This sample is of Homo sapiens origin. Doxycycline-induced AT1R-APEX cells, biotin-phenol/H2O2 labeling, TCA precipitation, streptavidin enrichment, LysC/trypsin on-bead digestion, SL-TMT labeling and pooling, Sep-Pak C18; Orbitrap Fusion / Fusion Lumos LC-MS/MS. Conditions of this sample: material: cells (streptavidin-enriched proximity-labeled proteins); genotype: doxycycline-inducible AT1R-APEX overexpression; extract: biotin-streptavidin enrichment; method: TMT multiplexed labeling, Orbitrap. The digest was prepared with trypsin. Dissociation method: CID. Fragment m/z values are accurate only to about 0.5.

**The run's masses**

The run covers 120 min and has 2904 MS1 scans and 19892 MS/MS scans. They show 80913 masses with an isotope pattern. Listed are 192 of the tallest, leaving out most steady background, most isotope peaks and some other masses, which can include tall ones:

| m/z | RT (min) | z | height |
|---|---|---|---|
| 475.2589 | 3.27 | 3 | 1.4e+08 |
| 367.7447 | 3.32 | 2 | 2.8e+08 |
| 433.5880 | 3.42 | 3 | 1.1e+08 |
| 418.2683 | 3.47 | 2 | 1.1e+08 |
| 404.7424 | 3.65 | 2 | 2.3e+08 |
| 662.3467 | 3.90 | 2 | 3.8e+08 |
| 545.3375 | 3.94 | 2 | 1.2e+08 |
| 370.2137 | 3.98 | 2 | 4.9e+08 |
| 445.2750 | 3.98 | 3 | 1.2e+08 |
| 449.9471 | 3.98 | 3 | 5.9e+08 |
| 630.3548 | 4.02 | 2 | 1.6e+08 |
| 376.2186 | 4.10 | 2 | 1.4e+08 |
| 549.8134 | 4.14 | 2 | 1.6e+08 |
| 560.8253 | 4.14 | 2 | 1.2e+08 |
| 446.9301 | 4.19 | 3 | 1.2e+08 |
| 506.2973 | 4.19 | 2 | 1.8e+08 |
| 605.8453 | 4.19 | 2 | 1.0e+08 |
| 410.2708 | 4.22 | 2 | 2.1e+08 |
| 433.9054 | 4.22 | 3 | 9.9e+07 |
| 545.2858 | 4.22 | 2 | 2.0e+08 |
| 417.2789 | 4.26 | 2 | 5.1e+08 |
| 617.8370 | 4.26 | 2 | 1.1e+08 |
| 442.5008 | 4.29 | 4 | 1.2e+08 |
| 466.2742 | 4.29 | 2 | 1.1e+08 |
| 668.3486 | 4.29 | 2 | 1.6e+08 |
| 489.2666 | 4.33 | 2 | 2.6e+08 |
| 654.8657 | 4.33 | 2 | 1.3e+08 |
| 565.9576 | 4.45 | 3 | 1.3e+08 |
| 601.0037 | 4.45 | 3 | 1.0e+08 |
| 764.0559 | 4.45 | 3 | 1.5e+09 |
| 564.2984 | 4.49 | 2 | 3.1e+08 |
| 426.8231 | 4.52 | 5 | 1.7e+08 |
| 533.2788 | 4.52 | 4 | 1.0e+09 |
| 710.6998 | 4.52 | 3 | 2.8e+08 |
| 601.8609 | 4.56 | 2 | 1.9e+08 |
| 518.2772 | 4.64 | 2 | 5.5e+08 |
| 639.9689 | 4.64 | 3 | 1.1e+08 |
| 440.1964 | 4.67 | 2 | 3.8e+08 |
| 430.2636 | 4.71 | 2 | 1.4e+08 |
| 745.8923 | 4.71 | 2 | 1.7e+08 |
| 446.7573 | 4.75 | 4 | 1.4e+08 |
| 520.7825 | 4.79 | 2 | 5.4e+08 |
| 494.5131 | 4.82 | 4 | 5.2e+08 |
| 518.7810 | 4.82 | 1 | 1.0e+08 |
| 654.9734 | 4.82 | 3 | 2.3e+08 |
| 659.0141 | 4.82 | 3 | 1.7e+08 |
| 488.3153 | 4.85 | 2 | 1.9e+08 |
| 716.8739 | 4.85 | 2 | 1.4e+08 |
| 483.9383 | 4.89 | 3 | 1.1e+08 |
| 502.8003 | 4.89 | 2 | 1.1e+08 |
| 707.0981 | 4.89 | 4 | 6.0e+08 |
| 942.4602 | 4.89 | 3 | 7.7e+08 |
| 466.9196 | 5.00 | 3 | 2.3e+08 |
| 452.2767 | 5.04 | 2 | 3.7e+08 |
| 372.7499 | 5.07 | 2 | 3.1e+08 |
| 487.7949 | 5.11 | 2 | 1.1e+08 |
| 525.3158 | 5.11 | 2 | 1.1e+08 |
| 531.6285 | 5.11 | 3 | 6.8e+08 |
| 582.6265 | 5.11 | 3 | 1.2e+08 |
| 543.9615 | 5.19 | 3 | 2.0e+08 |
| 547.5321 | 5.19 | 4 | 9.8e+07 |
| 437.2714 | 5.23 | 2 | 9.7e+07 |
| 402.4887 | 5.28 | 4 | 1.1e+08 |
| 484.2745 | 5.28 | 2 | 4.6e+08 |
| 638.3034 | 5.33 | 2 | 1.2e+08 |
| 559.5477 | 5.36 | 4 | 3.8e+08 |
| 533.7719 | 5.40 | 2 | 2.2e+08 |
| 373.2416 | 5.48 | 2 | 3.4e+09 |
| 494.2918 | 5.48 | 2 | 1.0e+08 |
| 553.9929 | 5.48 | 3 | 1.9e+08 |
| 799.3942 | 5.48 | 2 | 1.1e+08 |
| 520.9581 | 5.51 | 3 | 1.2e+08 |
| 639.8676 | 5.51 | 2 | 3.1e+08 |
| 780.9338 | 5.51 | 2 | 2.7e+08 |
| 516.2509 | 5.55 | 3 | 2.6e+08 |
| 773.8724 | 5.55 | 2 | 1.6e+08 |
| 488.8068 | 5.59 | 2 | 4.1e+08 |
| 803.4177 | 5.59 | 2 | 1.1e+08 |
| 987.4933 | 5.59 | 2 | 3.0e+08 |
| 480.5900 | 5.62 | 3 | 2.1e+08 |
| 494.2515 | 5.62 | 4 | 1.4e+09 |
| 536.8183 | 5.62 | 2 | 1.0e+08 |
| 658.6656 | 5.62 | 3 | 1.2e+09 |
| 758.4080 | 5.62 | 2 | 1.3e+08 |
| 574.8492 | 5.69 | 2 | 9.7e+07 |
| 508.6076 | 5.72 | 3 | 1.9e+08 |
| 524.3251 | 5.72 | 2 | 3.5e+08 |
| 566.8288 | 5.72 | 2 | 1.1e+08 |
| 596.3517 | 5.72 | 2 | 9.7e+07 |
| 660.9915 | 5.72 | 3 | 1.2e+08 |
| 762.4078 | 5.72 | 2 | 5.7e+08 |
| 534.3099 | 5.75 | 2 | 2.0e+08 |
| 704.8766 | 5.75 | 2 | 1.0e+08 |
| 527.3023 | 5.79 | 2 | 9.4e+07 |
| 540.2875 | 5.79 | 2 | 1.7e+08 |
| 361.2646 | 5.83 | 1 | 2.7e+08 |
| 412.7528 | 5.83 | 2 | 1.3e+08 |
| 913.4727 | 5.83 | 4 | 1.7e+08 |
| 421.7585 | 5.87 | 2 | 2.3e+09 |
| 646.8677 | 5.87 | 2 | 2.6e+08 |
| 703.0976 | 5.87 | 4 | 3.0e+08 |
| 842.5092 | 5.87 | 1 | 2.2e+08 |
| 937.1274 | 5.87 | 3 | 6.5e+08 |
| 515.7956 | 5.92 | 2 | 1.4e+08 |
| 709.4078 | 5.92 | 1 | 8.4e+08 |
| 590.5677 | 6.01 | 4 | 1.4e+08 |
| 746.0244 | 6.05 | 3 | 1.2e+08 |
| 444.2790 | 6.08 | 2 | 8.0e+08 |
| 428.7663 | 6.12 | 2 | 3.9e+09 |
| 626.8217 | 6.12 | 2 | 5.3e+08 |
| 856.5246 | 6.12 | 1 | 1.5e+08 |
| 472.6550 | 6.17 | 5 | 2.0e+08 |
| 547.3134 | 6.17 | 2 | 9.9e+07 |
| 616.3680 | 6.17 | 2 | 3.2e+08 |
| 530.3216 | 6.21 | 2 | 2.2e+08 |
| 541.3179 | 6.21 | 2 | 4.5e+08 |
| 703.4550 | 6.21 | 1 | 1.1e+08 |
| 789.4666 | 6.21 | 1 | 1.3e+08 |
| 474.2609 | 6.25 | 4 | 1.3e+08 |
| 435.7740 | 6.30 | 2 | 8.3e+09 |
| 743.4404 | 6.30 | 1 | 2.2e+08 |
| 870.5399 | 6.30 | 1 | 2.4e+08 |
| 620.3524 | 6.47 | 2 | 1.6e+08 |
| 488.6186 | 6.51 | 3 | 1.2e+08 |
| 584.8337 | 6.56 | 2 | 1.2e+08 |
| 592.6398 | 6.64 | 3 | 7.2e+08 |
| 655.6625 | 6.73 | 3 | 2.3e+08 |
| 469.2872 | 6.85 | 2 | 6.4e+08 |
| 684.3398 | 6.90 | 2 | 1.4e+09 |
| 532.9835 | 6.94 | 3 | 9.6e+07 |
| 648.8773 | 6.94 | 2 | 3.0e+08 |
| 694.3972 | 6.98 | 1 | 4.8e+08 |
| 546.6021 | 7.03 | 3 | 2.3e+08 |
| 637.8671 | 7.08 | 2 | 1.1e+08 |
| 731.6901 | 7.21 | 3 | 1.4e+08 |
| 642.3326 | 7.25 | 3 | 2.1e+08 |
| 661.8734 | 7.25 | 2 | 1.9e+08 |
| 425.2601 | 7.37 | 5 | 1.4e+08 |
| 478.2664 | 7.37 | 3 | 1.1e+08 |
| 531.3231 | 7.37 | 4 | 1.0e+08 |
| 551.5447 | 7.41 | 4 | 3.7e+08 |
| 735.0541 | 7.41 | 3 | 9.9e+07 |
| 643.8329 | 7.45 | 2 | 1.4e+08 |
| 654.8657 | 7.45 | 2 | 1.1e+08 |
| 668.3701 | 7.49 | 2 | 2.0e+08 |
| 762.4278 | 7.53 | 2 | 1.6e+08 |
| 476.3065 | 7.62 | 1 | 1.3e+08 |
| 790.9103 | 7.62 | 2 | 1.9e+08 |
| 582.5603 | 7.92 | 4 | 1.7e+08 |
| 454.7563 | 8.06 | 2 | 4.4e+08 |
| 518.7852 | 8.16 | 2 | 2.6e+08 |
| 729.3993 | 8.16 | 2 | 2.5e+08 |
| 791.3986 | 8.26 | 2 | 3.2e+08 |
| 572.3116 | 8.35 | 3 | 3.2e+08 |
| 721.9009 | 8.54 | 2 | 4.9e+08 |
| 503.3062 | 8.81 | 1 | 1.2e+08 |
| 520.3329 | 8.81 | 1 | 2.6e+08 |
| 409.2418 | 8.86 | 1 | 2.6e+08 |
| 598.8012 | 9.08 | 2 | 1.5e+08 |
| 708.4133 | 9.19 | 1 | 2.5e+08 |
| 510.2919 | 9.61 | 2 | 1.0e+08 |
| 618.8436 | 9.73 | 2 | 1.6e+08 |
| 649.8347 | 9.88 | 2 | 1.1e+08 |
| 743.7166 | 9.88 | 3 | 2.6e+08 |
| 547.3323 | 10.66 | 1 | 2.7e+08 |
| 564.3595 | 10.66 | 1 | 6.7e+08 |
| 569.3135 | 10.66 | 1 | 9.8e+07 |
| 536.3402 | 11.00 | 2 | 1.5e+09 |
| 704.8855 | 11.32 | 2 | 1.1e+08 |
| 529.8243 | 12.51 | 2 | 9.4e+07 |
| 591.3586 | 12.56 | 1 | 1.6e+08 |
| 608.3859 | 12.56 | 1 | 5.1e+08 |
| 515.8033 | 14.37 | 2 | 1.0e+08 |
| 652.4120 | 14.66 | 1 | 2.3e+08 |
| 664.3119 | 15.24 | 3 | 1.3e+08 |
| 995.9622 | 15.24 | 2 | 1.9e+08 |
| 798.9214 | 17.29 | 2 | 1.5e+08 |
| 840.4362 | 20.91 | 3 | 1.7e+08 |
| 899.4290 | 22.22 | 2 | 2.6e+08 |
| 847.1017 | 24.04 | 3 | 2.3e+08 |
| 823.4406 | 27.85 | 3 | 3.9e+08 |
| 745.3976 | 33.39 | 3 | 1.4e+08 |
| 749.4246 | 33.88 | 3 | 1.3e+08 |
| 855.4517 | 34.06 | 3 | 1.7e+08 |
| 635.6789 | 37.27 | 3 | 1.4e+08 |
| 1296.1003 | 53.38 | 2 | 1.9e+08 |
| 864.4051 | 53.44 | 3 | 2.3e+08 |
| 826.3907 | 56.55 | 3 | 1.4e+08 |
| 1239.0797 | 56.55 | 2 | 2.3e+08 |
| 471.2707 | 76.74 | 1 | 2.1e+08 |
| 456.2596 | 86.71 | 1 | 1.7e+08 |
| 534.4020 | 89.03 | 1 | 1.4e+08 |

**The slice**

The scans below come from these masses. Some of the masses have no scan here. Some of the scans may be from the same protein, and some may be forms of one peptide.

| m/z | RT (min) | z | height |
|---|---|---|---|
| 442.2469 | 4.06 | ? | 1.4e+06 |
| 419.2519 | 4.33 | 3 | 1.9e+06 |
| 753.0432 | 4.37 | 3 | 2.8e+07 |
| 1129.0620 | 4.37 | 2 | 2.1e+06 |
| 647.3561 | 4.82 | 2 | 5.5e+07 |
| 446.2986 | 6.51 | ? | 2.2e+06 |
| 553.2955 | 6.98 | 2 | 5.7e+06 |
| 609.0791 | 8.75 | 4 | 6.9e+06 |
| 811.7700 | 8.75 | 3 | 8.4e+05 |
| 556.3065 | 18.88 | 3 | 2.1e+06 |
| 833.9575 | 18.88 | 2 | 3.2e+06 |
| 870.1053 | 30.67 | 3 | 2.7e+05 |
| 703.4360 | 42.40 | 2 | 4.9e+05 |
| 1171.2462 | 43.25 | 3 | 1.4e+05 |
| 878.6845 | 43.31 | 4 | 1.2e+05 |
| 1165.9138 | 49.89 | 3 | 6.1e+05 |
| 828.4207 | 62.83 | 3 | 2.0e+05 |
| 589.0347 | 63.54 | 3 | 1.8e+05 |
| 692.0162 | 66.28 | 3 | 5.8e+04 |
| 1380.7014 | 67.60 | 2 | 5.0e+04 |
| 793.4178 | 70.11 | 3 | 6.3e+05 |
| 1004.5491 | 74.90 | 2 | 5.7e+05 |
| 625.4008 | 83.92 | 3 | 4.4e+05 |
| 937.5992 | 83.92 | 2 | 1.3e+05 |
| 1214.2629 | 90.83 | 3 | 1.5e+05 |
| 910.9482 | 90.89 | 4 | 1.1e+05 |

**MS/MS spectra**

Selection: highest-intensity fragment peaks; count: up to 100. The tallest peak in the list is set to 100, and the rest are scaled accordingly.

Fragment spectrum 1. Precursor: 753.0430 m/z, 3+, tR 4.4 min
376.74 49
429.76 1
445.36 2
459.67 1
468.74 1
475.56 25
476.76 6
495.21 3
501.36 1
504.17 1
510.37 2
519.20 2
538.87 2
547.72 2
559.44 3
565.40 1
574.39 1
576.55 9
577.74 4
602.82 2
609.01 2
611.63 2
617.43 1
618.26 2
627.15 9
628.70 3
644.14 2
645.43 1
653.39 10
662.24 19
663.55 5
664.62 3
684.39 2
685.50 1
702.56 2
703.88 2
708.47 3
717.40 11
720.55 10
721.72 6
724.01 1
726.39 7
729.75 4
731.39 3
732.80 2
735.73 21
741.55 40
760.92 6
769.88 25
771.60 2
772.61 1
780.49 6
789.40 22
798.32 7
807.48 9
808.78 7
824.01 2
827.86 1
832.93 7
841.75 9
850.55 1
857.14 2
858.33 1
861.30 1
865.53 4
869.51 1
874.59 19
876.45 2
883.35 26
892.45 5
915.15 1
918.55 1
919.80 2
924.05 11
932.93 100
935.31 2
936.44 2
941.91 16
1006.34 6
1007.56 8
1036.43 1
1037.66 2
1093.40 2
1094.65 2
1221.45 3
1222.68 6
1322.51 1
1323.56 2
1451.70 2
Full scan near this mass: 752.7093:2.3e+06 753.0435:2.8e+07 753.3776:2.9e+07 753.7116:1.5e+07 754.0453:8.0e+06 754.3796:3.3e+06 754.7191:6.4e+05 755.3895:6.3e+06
Peak labels: {"376.74": "y1", "445.36": "b3", "475.56": "y2", "559.44": "b4", "576.55": "y3", "577.74": "y3 M+1", "611.63": "b11²⁺", "662.24": "b12²⁺", "663.55": "y4", "702.56": "y5-H2O", "720.55": "y5", "721.72": "y5 M+1", "731.39": "b6", "735.73": "y12²⁺", "807.48": "y6", "841.75": "b16²⁺", "883.35": "b17-H2O²⁺", "941.91": "b18²⁺"}
Top hit: [TMT6plex]-SGANGDGSMSQTQSGSTVK[TMT6plex]
Probability correct: 99%
Other possibilities: none in contention
Source protein: Protease 1 (P15636, Achromobacter lyticus), a common contaminant

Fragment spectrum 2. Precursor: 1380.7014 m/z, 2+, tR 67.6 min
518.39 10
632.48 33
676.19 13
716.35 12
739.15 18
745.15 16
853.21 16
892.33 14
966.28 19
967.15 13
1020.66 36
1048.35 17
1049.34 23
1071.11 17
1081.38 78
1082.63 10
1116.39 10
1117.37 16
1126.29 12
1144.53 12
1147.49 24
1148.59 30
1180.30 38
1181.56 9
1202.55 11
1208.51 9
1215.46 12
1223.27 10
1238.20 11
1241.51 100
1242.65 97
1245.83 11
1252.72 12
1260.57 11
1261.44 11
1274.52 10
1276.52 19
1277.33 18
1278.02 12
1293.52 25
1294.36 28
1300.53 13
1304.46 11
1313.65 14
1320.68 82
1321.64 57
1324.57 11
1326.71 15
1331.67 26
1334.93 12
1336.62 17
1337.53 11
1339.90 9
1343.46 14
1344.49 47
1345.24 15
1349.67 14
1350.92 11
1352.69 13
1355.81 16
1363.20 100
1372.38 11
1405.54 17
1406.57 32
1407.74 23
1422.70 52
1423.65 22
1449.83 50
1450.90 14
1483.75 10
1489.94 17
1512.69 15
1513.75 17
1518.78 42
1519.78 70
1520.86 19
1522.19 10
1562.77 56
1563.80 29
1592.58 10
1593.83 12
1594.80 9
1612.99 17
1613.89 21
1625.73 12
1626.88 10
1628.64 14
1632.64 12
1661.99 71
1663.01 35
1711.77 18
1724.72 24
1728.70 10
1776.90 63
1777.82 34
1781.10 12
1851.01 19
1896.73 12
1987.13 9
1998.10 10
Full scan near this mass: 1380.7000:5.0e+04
Peak labels: {"676.19": "b3", "716.35": "y6", "1048.35": "b6", "1144.53": "y10", "1147.49": "b7", "1241.51": "y11", "1242.65": "y11 M+1", "1276.52": "b8", "1277.33": "b8 M+1", "1405.54": "b9", "1483.75": "y13", "1518.78": "b10", "1612.99": "y14", "1613.89": "y14 M+1", "1711.77": "y15"}
Top hit: [TMT6plex]-WMEVC[Carbamidomethyl]LVEELPPTTELEEGLR at M+1
Probability correct: 85%
Other possibilities: none in contention
Source protein: Ras GTPase-activating-like protein IQGAP2 (IQGAP2, Q13576)

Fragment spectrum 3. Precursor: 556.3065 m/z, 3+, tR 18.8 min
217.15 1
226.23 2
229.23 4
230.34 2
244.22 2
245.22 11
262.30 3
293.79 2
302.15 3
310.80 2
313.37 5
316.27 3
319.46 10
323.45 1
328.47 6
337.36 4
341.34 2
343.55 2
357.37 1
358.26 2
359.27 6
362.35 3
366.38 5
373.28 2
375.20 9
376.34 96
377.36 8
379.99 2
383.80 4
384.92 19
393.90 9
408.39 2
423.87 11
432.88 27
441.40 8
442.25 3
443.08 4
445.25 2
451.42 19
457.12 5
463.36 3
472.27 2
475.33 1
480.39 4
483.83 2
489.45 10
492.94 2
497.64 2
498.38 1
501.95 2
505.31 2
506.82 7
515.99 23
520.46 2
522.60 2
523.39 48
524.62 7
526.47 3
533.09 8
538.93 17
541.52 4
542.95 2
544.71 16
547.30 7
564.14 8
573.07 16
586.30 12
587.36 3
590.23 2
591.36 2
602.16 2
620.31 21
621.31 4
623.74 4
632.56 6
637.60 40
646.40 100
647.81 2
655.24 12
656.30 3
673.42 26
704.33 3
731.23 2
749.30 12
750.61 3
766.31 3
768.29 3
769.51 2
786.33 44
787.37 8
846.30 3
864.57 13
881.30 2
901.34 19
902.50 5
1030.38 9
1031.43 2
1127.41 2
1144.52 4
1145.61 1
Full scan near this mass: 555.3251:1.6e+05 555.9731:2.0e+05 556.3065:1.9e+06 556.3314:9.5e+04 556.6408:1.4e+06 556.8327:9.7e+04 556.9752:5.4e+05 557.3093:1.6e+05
Peak labels: {"319.46": "y3²⁺", "358.26": "y1-H2O", "359.27": "y1-NH3", "376.34": "y1", "377.36": "y1 M+1", "384.92": "b5-H2O²⁺", "393.90": "b5²⁺", "441.40": "y5²⁺", "451.42": "b6²⁺", "515.99": "b7²⁺", "523.39": "y2", "541.52": "y7²⁺", "573.07": "b8²⁺", "586.30": "b3", "587.36": "b3 M+1", "620.31": "y3-NH3", "621.31": "y3-NH3 M+1", "637.60": "y3 or b9-H2O²⁺", "646.40": "b9²⁺", "655.24": "b4-H2O", "673.42": "b4", "766.31": "y4", "786.33": "b5", "787.37": "b5 M+1", "901.34": "b6", "902.50": "b6 M+1", "1030.38": "b7", "1031.43": "b7 M+1", "1144.52": "b8", "1145.61": "b8 M+1"}
Top hit: [TMT6plex]-LNESLDENFK[TMT6plex]
Probability correct: 99%
Other possibilities: none in contention
Source protein: BAR/IMD domain-containing adapter protein 2-like 1 (BAIAP2L1, Q9UHR4)

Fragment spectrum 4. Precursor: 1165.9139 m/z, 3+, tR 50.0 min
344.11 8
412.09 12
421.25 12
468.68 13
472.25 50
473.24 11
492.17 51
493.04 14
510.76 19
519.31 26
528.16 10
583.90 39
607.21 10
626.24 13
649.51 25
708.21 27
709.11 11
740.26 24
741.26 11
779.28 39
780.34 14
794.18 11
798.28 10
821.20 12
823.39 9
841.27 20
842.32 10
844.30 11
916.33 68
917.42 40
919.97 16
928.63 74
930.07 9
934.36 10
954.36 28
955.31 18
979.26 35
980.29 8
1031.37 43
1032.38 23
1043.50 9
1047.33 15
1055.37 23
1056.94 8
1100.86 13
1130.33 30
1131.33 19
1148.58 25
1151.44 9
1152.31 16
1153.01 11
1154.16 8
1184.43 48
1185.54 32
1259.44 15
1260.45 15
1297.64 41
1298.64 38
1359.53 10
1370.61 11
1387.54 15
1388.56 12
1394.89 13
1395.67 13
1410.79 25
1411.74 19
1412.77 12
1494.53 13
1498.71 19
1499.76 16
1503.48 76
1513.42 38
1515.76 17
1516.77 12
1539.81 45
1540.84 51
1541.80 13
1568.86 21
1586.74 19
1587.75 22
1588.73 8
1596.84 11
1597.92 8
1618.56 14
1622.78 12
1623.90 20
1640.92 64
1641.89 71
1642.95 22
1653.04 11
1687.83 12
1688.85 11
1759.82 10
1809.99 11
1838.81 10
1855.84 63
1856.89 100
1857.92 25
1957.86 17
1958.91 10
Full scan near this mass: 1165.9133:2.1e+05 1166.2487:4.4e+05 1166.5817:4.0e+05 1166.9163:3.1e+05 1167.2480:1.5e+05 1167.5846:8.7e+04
Peak labels: {"344.11": "b1", "472.25": "b2", "473.24": "b2 M+1", "492.17": "y4", "493.04": "y4 M+1", "607.21": "y5", "626.24": "b4", "708.21": "y6", "709.11": "y6 M+1", "740.26": "b5", "741.26": "b5 M+1", "779.28": "y7", "780.34": "y7 M+1", "823.39": "b6-H2O", "841.27": "b6", "842.32": "b6 M+1", "844.30": "y15²⁺", "916.33": "y8", "917.42": "y8 M+1", "928.63": "y17²⁺", "954.36": "b7", "955.31": "b7 M+1", "979.26": "y18²⁺", "1031.37": "y9", "1032.38": "y9 M+1", "1043.50": "y19²⁺", "1055.37": "b8 or b18²⁺", "1130.33": "y10", "1131.33": "y10 M+1", "1184.43": "b9", "1185.54": "b9 M+1", "1259.44": "y11", "1260.45": "y11 M+1", "1297.64": "b10", "1298.64": "b10 M+1", "1359.53": "b23²⁺", "1387.54": "y12", "1388.56": "y12 M+1", "1394.89": "b24²⁺", "1410.79": "b11", "1411.74": "b11 M+1", "1515.76": "y13", "1516.77": "y13 M+1", "1539.81": "b12", "1540.84": "b12 M+1", "1586.74": "y14", "1587.75": "y14 M+1", "1622.78": "b13-H2O", "1640.92": "b13", "1641.89": "b13 M+1", "1687.83": "y15", "1688.85": "y15 M+1", "1855.84": "y17"}
Top hit: [TMT6plex]-NQPGNTLTEILETPATAQQEVDHATDMVSR
Probability correct: 99%
Other possibilities: none in contention
Source protein: Ras GTPase-activating-like protein IQGAP2 (IQGAP2, Q13576)

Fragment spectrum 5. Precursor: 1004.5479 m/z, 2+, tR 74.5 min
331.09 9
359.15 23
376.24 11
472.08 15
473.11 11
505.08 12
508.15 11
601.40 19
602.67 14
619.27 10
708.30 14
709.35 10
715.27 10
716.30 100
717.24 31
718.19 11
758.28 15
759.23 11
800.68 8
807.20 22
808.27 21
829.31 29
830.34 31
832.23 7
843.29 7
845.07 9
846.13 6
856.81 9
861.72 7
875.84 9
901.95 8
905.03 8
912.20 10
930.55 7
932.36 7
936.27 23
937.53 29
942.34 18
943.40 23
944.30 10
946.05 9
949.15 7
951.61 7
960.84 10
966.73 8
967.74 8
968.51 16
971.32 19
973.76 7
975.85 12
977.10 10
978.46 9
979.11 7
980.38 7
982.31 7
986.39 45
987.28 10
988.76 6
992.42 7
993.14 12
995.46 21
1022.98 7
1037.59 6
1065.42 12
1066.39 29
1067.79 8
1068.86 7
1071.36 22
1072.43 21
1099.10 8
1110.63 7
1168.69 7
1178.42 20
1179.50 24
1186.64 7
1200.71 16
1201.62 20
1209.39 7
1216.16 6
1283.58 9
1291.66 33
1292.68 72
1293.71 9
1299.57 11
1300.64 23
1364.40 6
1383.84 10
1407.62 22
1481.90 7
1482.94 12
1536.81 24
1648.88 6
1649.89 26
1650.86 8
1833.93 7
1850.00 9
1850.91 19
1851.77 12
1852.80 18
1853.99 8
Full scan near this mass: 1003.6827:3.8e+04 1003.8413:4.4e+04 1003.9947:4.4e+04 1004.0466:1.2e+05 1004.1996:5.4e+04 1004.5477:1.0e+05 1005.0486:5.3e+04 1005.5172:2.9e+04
Peak labels: {"331.09": "a1", "359.15": "b1", "472.08": "b2", "508.15": "y4", "601.40": "b3", "708.30": "y6", "716.30": "b4", "717.24": "b4 M+1", "807.20": "y7", "829.31": "b5", "936.27": "y8", "942.34": "b6", "1065.42": "y9", "1071.36": "b7", "1178.42": "y10", "1291.66": "y11", "1299.57": "b9", "1648.88": "y14"}
Top hit: [TMT6plex]-EIEDIIEEVTVGYIR at M+1
Probability correct: 99%
Other possibilities: none in contention
Source protein: Ras GTPase-activating-like protein IQGAP2 (IQGAP2, Q13576)

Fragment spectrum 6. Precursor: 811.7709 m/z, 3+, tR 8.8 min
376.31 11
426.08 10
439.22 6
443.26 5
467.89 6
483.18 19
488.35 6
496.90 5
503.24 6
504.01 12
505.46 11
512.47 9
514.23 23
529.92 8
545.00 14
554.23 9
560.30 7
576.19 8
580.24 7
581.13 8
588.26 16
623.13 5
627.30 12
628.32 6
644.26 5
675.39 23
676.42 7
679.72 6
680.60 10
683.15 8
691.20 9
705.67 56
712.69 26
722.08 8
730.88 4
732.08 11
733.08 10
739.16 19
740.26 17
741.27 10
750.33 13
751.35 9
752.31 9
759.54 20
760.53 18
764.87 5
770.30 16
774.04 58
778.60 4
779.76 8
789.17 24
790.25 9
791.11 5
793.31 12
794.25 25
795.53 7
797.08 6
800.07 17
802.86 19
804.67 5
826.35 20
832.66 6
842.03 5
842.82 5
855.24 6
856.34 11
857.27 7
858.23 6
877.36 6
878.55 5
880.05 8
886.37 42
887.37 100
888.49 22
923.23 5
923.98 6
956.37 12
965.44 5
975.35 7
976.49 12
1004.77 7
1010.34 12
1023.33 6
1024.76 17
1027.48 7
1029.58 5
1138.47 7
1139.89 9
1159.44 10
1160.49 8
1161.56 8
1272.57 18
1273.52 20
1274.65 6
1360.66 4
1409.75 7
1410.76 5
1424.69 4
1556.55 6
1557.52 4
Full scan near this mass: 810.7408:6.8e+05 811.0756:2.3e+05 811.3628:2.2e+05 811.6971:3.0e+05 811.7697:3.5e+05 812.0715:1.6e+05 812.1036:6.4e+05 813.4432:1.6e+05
Peak labels: {"376.31": "y1", "505.46": "y2", "576.19": "y3", "580.24": "b9²⁺", "675.39": "y4", "676.42": "y4 M+1", "705.67": "b11²⁺", "750.33": "b4", "774.04": "b12²⁺", "794.25": "y13²⁺", "880.05": "b14²⁺", "886.37": "b6-H2O", "887.37": "y6", "888.49": "y6 M+1", "923.98": "y15²⁺", "975.35": "b7", "1024.76": "y7", "1029.58": "b17²⁺", "1159.44": "b9", "1160.49": "b9 M+1", "1272.57": "b10", "1409.75": "b11", "1410.76": "b11 M+1"}
Top hit: [TMT6plex]-DQNYPGAIAIHHPN[Deamidated]VAEK[TMT6plex]
Probability correct: 90%
Other possibilities: none in contention
Source protein: Protease 1 (P15636, Achromobacter lyticus), a common contaminant

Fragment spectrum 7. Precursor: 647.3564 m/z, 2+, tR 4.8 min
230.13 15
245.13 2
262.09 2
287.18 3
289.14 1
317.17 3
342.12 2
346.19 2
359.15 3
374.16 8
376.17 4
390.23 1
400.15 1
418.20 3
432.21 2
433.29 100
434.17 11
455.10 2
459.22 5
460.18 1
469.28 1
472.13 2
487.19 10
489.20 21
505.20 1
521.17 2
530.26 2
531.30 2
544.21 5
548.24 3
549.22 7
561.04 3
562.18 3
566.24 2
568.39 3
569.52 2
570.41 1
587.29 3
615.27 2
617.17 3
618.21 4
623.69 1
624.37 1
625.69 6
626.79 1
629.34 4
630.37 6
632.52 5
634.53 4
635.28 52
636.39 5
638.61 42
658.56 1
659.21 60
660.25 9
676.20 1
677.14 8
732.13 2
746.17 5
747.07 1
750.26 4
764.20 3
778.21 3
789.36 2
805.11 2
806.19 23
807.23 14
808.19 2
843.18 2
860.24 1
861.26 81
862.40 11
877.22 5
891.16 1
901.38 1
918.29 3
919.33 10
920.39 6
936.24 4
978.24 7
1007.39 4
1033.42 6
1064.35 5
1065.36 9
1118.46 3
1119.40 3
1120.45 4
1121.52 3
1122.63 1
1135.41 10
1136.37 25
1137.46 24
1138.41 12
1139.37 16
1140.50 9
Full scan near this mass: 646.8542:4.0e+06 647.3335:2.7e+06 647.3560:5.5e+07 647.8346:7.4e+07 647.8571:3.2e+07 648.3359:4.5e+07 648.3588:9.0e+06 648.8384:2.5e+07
Peak labels: {"287.18": "b1", "346.19": "a2", "359.15": "y1-NH3", "374.16": "b2", "376.17": "y1", "433.29": "y2", "434.17": "y2 M+1", "459.22": "a3", "487.19": "b3", "544.21": "b4", "548.24": "y3", "617.17": "y4-H2O", "618.21": "y4-NH3", "635.28": "y4", "636.39": "y4 M+1", "638.61": "prec-H2O²⁺", "659.21": "b5", "660.25": "b5 M+1", "750.26": "y5", "789.36": "y6-H2O", "861.26": "b7", "862.40": "b7 M+1", "918.29": "b8", "1007.39": "y8"}
Top hit: [TMT6plex]-GSLGDSDGK[TMT6plex]
Probability correct: 99%
Other possibilities: none in contention
Source protein: Ephrin-B1 (EFNB1, P98172)

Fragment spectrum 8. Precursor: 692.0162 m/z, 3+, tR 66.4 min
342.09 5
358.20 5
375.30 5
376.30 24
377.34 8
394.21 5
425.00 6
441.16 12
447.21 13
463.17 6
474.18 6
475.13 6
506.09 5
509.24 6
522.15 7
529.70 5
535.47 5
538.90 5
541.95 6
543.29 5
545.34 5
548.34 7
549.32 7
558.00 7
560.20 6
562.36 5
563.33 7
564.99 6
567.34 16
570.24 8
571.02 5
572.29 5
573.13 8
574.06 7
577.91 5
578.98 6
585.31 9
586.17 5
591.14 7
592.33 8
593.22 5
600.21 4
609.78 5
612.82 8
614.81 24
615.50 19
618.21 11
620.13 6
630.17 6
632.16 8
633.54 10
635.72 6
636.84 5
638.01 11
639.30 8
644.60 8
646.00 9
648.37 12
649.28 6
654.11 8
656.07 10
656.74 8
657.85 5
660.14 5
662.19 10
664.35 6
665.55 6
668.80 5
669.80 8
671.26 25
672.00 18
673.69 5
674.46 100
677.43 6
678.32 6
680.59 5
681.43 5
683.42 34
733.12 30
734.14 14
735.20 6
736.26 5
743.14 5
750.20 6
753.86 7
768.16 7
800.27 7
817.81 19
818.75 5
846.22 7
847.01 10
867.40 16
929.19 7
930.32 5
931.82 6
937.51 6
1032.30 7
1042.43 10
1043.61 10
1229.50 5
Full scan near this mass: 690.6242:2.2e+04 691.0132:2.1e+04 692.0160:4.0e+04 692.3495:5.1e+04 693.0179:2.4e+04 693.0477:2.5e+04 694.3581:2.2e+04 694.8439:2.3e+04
Peak labels: {"342.09": "y3", "441.16": "y4", "570.24": "y5", "572.29": "b3", "614.81": "b8²⁺", "638.01": "y10²⁺", "662.19": "b9-H2O²⁺", "671.26": "b9²⁺", "733.12": "y6", "734.14": "y6 M+1", "800.27": "b5", "817.81": "b11²⁺", "846.22": "y7", "867.40": "b12²⁺", "1032.30": "y8", "1042.43": "b7"}
Top hit: [TMT6plex]-NVEDIELWLYEVEGH
Probability correct: 90%
Other possibilities: none in contention
Source protein: Spectrin alpha chain, non-erythrocytic 1 (SPTAN1, Q13813)

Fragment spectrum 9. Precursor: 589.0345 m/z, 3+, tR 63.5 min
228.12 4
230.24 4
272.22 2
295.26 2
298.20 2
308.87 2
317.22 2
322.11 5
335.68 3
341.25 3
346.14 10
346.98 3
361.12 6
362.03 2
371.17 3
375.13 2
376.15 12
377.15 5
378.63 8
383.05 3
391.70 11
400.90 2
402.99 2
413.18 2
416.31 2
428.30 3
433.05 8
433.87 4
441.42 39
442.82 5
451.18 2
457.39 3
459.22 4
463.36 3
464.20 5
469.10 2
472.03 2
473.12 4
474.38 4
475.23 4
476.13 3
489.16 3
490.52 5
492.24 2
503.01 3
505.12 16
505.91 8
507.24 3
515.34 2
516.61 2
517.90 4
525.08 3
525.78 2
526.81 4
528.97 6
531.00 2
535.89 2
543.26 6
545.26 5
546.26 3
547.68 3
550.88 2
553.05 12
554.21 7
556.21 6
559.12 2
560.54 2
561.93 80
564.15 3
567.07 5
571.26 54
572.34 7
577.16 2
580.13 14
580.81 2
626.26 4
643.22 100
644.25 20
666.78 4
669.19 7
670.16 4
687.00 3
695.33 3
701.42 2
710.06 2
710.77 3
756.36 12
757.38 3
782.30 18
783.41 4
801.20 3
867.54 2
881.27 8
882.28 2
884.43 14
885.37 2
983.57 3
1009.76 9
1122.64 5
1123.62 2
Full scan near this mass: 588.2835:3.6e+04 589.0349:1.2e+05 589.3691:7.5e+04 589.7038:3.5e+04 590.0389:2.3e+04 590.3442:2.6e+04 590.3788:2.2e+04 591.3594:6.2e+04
Peak labels: {"346.14": "y3", "378.63": "y7²⁺", "391.70": "b5²⁺", "433.05": "y4", "441.42": "b6²⁺", "505.12": "b7²⁺", "553.05": "b8-H2O²⁺", "556.21": "b3", "561.93": "b8²⁺", "643.22": "y6", "644.25": "y6 M+1", "756.36": "y7", "757.38": "y7 M+1", "782.30": "b5", "783.41": "b5 M+1", "881.27": "b6", "882.28": "b6 M+1", "884.43": "y8", "885.37": "y8 M+1", "983.57": "y9", "1009.76": "b7", "1122.64": "b8", "1123.62": "b8 M+1"}
Top hit: [TMT6plex]-LVNILVQLPLSGNR
Probability correct: 99%
Other possibilities: none in contention
Source protein: Dual E2 ubiquitin-conjugating enzyme/E3 ubiquitin-protein ligase BIRC6 (BIRC6, Q9NR09)

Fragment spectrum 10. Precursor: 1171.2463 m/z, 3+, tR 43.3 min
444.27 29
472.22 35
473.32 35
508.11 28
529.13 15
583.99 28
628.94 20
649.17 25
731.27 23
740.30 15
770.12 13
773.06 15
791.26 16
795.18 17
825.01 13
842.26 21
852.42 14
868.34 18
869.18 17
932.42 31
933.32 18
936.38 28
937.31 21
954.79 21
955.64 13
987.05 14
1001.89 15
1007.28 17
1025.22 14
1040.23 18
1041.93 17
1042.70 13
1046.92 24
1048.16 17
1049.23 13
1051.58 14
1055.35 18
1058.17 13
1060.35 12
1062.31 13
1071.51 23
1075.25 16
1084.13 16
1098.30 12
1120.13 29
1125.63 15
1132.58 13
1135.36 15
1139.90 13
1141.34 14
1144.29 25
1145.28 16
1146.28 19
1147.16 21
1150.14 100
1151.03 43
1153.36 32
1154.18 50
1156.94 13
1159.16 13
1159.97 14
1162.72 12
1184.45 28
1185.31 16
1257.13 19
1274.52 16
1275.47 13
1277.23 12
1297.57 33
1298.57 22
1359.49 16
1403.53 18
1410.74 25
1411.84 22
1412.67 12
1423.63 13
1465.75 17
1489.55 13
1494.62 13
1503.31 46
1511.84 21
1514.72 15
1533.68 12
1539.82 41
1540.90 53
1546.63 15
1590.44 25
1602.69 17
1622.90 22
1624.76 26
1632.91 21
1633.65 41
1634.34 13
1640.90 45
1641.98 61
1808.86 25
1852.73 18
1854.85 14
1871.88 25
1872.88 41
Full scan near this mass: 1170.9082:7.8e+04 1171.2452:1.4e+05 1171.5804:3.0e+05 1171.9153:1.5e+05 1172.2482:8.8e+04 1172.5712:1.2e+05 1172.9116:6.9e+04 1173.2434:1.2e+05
Relative to scan 4, this peptide measures about 16.00 Da heavier. Recurring here: scan 4's b2, b5, b9, b10, b11, b12, b13 and b23²⁺. Shifted by that mass: scan 4's y4 to 508.11, y7 to 795.18, y8 to 932.42, y10 to 1146.28, y12 to 1403.53.
Peak labels: {"444.27": "a2", "472.22": "b2", "508.11": "y4", "740.30": "b5", "795.18": "y7", "852.42": "y15²⁺", "932.42": "y8", "933.32": "y8 M+1", "936.38": "y17²⁺ or b7-H2O", "987.05": "y18²⁺", "1051.58": "y19²⁺", "1055.35": "b8 or b18²⁺", "1146.28": "y10", "1184.45": "b9", "1185.31": "b9 M+1", "1297.57": "b10", "1298.57": "b10 M+1", "1359.49": "b23²⁺", "1403.53": "y12", "1410.74": "b11", "1411.84": "b11 M+1", "1539.82": "b12", "1602.69": "y14", "1640.90": "b13", "1808.86": "b15", "1871.88": "y17"}
Top hit: [TMT6plex]-NQPGNTLTEILETPATAQQEVDHATDM[Oxidation]VSR
Probability correct: 99%
Other possibilities: none in contention
Source protein: Ras GTPase-activating-like protein IQGAP2 (IQGAP2, Q13576)

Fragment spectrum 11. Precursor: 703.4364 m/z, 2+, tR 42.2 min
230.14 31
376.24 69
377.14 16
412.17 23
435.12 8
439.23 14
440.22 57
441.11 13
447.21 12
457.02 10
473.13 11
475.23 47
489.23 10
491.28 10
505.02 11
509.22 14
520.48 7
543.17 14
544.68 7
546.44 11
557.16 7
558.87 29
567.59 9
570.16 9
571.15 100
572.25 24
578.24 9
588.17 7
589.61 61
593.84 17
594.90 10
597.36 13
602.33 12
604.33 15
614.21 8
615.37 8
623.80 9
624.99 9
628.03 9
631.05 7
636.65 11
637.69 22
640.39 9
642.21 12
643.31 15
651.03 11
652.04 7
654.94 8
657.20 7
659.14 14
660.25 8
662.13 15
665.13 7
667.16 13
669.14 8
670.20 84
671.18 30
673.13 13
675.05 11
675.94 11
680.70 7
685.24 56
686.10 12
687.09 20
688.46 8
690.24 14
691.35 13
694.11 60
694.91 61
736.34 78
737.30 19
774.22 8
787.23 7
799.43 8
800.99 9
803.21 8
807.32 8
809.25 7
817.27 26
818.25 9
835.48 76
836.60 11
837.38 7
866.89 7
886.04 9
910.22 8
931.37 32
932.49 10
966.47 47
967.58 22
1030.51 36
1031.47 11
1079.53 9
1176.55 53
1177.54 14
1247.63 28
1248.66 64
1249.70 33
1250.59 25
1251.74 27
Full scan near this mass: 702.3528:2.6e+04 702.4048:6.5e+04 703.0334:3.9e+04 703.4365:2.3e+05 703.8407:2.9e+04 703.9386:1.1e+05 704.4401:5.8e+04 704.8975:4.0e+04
Peak labels: {"376.24": "y1", "377.14": "y1 M+1", "412.17": "a2", "440.22": "b2", "441.11": "b2 M+1", "475.23": "y2", "543.17": "a3", "571.15": "b3", "572.25": "b3 M+1", "670.20": "b4", "671.18": "b4 M+1", "694.11": "prec-H2O²⁺", "736.34": "y4", "737.30": "y4 M+1", "799.43": "b5-H2O", "817.27": "b5", "818.25": "b5 M+1", "835.48": "y5", "836.60": "y5 M+1", "931.37": "b6", "932.49": "b6 M+1", "966.47": "y6", "967.58": "y6 M+1", "1030.51": "b7", "1031.47": "b7 M+1", "1079.53": "y7"}
Top hit: [TMT6plex]-PLMVFNVK[TMT6plex]
Probability correct: 99%
Other possibilities: none in contention
Source protein: Protein FAM171A2 (FAM171A2, A8MVW0)

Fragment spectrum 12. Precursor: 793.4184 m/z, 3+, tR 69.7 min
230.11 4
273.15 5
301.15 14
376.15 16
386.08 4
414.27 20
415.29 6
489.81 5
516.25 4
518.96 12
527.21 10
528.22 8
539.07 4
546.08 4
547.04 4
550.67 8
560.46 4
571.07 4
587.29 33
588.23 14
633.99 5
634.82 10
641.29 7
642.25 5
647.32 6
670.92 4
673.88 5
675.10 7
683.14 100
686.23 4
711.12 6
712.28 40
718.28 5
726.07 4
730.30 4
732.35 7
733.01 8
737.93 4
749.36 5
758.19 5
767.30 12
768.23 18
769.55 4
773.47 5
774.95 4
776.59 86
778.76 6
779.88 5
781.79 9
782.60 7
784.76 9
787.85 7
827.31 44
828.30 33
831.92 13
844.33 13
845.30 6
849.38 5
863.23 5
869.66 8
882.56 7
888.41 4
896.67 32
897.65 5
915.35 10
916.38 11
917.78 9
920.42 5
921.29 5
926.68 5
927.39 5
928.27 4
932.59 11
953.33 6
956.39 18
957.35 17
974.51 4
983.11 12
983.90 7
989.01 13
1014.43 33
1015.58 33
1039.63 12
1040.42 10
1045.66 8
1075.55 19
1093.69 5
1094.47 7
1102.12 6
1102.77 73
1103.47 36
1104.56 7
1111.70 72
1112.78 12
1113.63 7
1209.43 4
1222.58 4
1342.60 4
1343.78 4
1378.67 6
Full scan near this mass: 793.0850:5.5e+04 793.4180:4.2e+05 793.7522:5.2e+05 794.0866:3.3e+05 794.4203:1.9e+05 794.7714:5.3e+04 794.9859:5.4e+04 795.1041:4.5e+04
Peak labels: none
Top hit: unassigned

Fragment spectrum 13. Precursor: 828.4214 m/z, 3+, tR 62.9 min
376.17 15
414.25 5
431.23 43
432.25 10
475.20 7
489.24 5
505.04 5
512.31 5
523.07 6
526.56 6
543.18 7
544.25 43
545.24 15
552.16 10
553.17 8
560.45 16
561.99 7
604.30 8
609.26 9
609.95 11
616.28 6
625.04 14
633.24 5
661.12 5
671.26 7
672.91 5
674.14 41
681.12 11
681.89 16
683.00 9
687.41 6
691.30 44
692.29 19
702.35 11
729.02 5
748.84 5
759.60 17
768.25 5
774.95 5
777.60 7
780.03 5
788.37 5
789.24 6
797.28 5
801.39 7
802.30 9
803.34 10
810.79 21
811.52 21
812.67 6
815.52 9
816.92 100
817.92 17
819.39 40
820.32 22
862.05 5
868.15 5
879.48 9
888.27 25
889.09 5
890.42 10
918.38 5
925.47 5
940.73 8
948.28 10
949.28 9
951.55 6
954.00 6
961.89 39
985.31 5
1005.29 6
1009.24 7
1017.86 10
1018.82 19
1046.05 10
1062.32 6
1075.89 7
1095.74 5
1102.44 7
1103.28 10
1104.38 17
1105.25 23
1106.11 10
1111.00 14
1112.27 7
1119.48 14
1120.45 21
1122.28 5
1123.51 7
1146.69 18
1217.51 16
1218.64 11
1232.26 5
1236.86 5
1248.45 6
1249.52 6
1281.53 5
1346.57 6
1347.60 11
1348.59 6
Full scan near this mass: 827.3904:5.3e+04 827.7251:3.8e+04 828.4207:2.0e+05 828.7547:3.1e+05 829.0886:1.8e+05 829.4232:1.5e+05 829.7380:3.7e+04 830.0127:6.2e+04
Peak labels: {"376.17": "y1", "431.23": "y4²⁺", "544.25": "y2-H2O", "545.24": "y2-H2O M+1", "674.14": "b10²⁺", "801.39": "b5", "961.89": "b15²⁺", "1347.60": "b10", "1348.59": "b10 M+1"}
Top hit: [TMT6plex]-GWLQSSDHGQTSSLWWK[TMT6plex] with a sodium ion in place of a proton (+21.982 Da); the site is not settled
Probability correct: 60%
Other possibilities: none in contention
Source protein: p53 apoptosis effector related to PMP-22 (PERP, Q96FX8), if the peptide is right

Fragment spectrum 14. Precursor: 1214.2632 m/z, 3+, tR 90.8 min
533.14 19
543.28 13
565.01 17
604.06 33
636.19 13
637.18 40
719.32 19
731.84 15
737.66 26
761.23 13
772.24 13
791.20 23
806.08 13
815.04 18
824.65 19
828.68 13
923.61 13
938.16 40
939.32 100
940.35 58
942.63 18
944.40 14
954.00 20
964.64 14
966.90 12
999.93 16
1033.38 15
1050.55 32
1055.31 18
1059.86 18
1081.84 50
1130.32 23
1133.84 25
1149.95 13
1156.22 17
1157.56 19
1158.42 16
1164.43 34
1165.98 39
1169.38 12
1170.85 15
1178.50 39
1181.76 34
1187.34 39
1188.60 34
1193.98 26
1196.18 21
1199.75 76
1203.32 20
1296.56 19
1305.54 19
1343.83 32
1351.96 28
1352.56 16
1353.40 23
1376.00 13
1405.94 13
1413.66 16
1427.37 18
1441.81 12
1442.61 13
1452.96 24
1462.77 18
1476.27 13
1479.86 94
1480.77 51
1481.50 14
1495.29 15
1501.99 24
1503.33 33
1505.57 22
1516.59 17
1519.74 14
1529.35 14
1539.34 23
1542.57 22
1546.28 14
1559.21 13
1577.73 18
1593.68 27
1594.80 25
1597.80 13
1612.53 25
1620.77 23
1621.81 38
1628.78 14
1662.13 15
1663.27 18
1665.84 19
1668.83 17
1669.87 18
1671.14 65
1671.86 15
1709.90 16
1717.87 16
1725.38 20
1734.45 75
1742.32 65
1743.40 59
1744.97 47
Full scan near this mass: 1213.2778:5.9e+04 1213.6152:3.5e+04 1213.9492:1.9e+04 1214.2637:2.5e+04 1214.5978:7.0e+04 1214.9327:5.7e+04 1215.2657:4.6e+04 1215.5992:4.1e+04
Peak labels: {"533.14": "y4", "565.01": "b3", "604.06": "y5", "636.19": "b4", "719.32": "b5-H2O", "772.24": "y6-H2O", "939.32": "b7", "940.35": "b7 M+1", "1033.38": "y8-NH3", "1050.55": "y8", "1081.84": "b18²⁺", "1164.43": "y9", "1165.98": "b20²⁺", "1169.38": "b9-H2O", "1170.85": "y20²⁺", "1187.34": "b9", "1343.83": "b23-H2O²⁺", "1352.56": "b23²⁺", "1413.66": "b11", "1452.96": "y25²⁺", "1479.86": "y12", "1480.77": "y12 M+1", "1503.33": "y26²⁺", "1593.68": "y13", "1594.80": "y13 M+1", "1671.14": "y29²⁺"}
Top hit: [TMT6plex]-ATYATSDFTLLELNNAANPAFNLFWAGWDR with a sodium ion in place of a proton (+21.982 Da) (unlocalised)
Probability correct: 90%
Other possibilities: none in contention
Source protein: Protease 1 (P15636, Achromobacter lyticus), a common contaminant

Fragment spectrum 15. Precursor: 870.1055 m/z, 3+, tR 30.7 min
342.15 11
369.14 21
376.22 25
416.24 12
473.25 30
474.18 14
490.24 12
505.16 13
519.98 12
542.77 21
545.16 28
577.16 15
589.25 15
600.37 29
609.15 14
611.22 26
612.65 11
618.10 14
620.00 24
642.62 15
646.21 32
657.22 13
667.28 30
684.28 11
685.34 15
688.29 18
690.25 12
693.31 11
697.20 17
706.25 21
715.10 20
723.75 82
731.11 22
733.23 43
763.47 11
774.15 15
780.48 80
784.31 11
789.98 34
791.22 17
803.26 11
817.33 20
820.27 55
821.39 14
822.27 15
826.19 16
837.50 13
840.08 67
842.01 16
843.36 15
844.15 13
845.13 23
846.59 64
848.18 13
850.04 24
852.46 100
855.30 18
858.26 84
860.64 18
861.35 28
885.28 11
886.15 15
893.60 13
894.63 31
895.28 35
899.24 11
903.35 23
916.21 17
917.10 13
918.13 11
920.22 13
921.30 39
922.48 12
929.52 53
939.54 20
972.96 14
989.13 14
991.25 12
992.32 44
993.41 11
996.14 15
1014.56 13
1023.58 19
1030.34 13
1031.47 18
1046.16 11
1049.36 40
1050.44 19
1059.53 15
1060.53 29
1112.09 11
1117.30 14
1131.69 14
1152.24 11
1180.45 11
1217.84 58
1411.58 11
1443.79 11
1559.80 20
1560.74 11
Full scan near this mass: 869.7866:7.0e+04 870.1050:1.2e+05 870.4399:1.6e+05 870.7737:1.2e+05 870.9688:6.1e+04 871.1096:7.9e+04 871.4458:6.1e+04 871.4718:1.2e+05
Peak labels: {"416.24": "y3", "545.16": "y4", "646.21": "y5", "667.28": "b10²⁺", "690.25": "b4", "723.75": "b11²⁺", "733.23": "y6", "780.48": "b12²⁺", "803.26": "y7-NH3", "820.27": "y7", "821.39": "y7 M+1", "895.28": "b14²⁺", "903.35": "y8-H2O", "921.30": "y8", "922.48": "y8 M+1", "929.52": "b15-H2O²⁺", "972.96": "b16-H2O²⁺", "992.32": "b7", "993.41": "b7 M+1", "1049.36": "y9", "1050.44": "y9 M+1", "1217.84": "b20²⁺"}
Top hit: [TMT6plex]-MLSETSNPEDLIQTSSTEQLR
Probability correct: 99%
Other possibilities: none in contention
Source protein: Dual E2 ubiquitin-conjugating enzyme/E3 ubiquitin-protein ligase BIRC6 (BIRC6, Q9NR09)

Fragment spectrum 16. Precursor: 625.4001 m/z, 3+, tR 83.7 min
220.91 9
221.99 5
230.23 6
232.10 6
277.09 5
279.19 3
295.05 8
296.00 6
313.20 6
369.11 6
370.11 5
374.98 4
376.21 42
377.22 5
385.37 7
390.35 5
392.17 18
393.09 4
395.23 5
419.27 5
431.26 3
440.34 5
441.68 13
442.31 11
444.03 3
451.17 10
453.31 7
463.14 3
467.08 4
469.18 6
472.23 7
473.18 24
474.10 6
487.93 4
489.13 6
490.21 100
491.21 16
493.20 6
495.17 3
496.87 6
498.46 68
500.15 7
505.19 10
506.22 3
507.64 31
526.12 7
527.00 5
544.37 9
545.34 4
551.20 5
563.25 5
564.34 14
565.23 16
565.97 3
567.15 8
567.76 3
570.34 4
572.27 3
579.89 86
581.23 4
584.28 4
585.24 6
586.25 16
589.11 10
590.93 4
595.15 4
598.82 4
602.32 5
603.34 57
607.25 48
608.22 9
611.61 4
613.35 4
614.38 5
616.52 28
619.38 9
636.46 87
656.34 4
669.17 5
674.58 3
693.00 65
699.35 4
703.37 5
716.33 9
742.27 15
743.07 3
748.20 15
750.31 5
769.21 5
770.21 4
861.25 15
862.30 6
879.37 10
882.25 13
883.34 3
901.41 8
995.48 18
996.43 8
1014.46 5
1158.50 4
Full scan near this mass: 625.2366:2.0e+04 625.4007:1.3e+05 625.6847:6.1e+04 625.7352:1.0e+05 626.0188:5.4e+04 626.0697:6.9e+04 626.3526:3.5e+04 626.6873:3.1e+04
Peak labels: {"376.21": "y1", "377.22": "y1 M+1", "441.68": "b6²⁺", "473.18": "y2-NH3", "474.10": "y2-NH3 M+1", "490.21": "y2", "491.21": "y2 M+1", "496.87": "y6²⁺", "498.46": "b7²⁺", "579.89": "b8²⁺", "586.25": "y3-NH3", "603.34": "y3", "619.38": "prec-H2O³⁺", "636.46": "b9²⁺", "656.34": "b4", "693.00": "b10²⁺", "716.33": "y4", "879.37": "y5", "882.25": "b6", "883.34": "b6 M+1", "995.48": "b7", "996.43": "b7 M+1", "1158.50": "b8"}
Top hit: [TMT6plex]-VNVNLLIYLLNK[TMT6plex]
Probability correct: 99%
Other possibilities: none in contention
Source protein: Ras GTPase-activating-like protein IQGAP2 (IQGAP2, Q13576)

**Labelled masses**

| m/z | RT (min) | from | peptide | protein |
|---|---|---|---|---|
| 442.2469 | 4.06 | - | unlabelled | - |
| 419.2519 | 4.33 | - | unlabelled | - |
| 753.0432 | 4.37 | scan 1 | [TMT6plex]-SGANGDGSMSQTQSGSTVK[TMT6plex] | Protease 1 (P15636) of Achromobacter lyticus, a contaminant |
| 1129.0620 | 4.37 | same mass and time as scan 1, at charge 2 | [TMT6plex]-SGANGDGSMSQTQSGSTVK[TMT6plex] | Protease 1 (P15636) of Achromobacter lyticus, a contaminant |
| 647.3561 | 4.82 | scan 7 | [TMT6plex]-GSLGDSDGK[TMT6plex] | EFNB1 |
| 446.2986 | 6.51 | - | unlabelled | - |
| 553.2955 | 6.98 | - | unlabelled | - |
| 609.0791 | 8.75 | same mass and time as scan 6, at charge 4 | [TMT6plex]-DQNYPGAIAIHHPN[Deamidated]VAEK[TMT6plex] | Protease 1 (P15636) of Achromobacter lyticus, a contaminant |
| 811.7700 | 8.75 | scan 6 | [TMT6plex]-DQNYPGAIAIHHPN[Deamidated]VAEK[TMT6plex] | Protease 1 (P15636) of Achromobacter lyticus, a contaminant |
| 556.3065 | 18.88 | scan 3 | [TMT6plex]-LNESLDENFK[TMT6plex] | BAIAP2L1 |
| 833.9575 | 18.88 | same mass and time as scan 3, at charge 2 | [TMT6plex]-LNESLDENFK[TMT6plex] | BAIAP2L1 |
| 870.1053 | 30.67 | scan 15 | [TMT6plex]-MLSETSNPEDLIQTSSTEQLR | BIRC6 |
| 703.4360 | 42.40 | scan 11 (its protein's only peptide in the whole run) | [TMT6plex]-PLMVFNVK[TMT6plex] | FAM171A2 (rests on one peptide) |
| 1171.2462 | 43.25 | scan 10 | [TMT6plex]-NQPGNTLTEILETPATAQQEVDHATDM[Oxidation]VSR | IQGAP2 |
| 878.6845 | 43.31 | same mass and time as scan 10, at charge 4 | [TMT6plex]-NQPGNTLTEILETPATAQQEVDHATDM[Oxidation]VSR | IQGAP2 |
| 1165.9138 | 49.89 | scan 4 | [TMT6plex]-NQPGNTLTEILETPATAQQEVDHATDMVSR | IQGAP2 |
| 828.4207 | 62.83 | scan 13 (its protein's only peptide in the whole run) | [TMT6plex]-GWLQSSDHGQTSSLWWK[TMT6plex] with a sodium ion in place of a proton (+21.982 Da) (unlocalised) (uncertain) | PERP, if the peptide is right (rests on one peptide) |
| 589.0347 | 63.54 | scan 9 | [TMT6plex]-LVNILVQLPLSGNR | BIRC6 |
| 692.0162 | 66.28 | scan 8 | [TMT6plex]-NVEDIELWLYEVEGH | SPTAN1 |
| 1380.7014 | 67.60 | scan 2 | [TMT6plex]-WMEVC[Carbamidomethyl]LVEELPPTTELEEGLR at M+1 | IQGAP2 |
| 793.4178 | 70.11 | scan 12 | unlabelled | - |
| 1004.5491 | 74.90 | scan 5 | [TMT6plex]-EIEDIIEEVTVGYIR at M+1 | IQGAP2 |
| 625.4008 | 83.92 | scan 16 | [TMT6plex]-VNVNLLIYLLNK[TMT6plex] | IQGAP2 |
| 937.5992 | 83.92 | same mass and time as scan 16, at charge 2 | [TMT6plex]-VNVNLLIYLLNK[TMT6plex] | IQGAP2 |
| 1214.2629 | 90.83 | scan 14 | [TMT6plex]-ATYATSDFTLLELNNAANPAFNLFWAGWDR, carrying a sodium ion in place of a proton (+21.982 Da) at an undetermined site | Protease 1 (P15636) of Achromobacter lyticus, a contaminant |
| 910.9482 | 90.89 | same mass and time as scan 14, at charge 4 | [TMT6plex]-ATYATSDFTLLELNNAANPAFNLFWAGWDR + a sodium ion in place of a proton (+21.982 Da) (site open) | Protease 1 (P15636) of Achromobacter lyticus, a contaminant |

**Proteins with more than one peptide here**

- Scans 1, 6 and 14: 3 peptides of Protease 1 (P15636, Achromobacter lyticus), a common contaminant. These scans cover residues 293-341 and 343-360 of its 653 residues.
- Scans 2, 4, 5, 10 and 16: 4 peptides of Ras GTPase-activating-like protein IQGAP2 (IQGAP2, Q13576). These scans cover residues 50-70, 639-653, 1313-1342 and 1559-1570 of its 1575 residues.
- Scans 9 and 15: 2 peptides of Dual E2 ubiquitin-conjugating enzyme/E3 ubiquitin-protein ligase BIRC6 (BIRC6, Q9NR09). These scans cover residues 2004-2024 and 2925-2938 of its 4857 residues.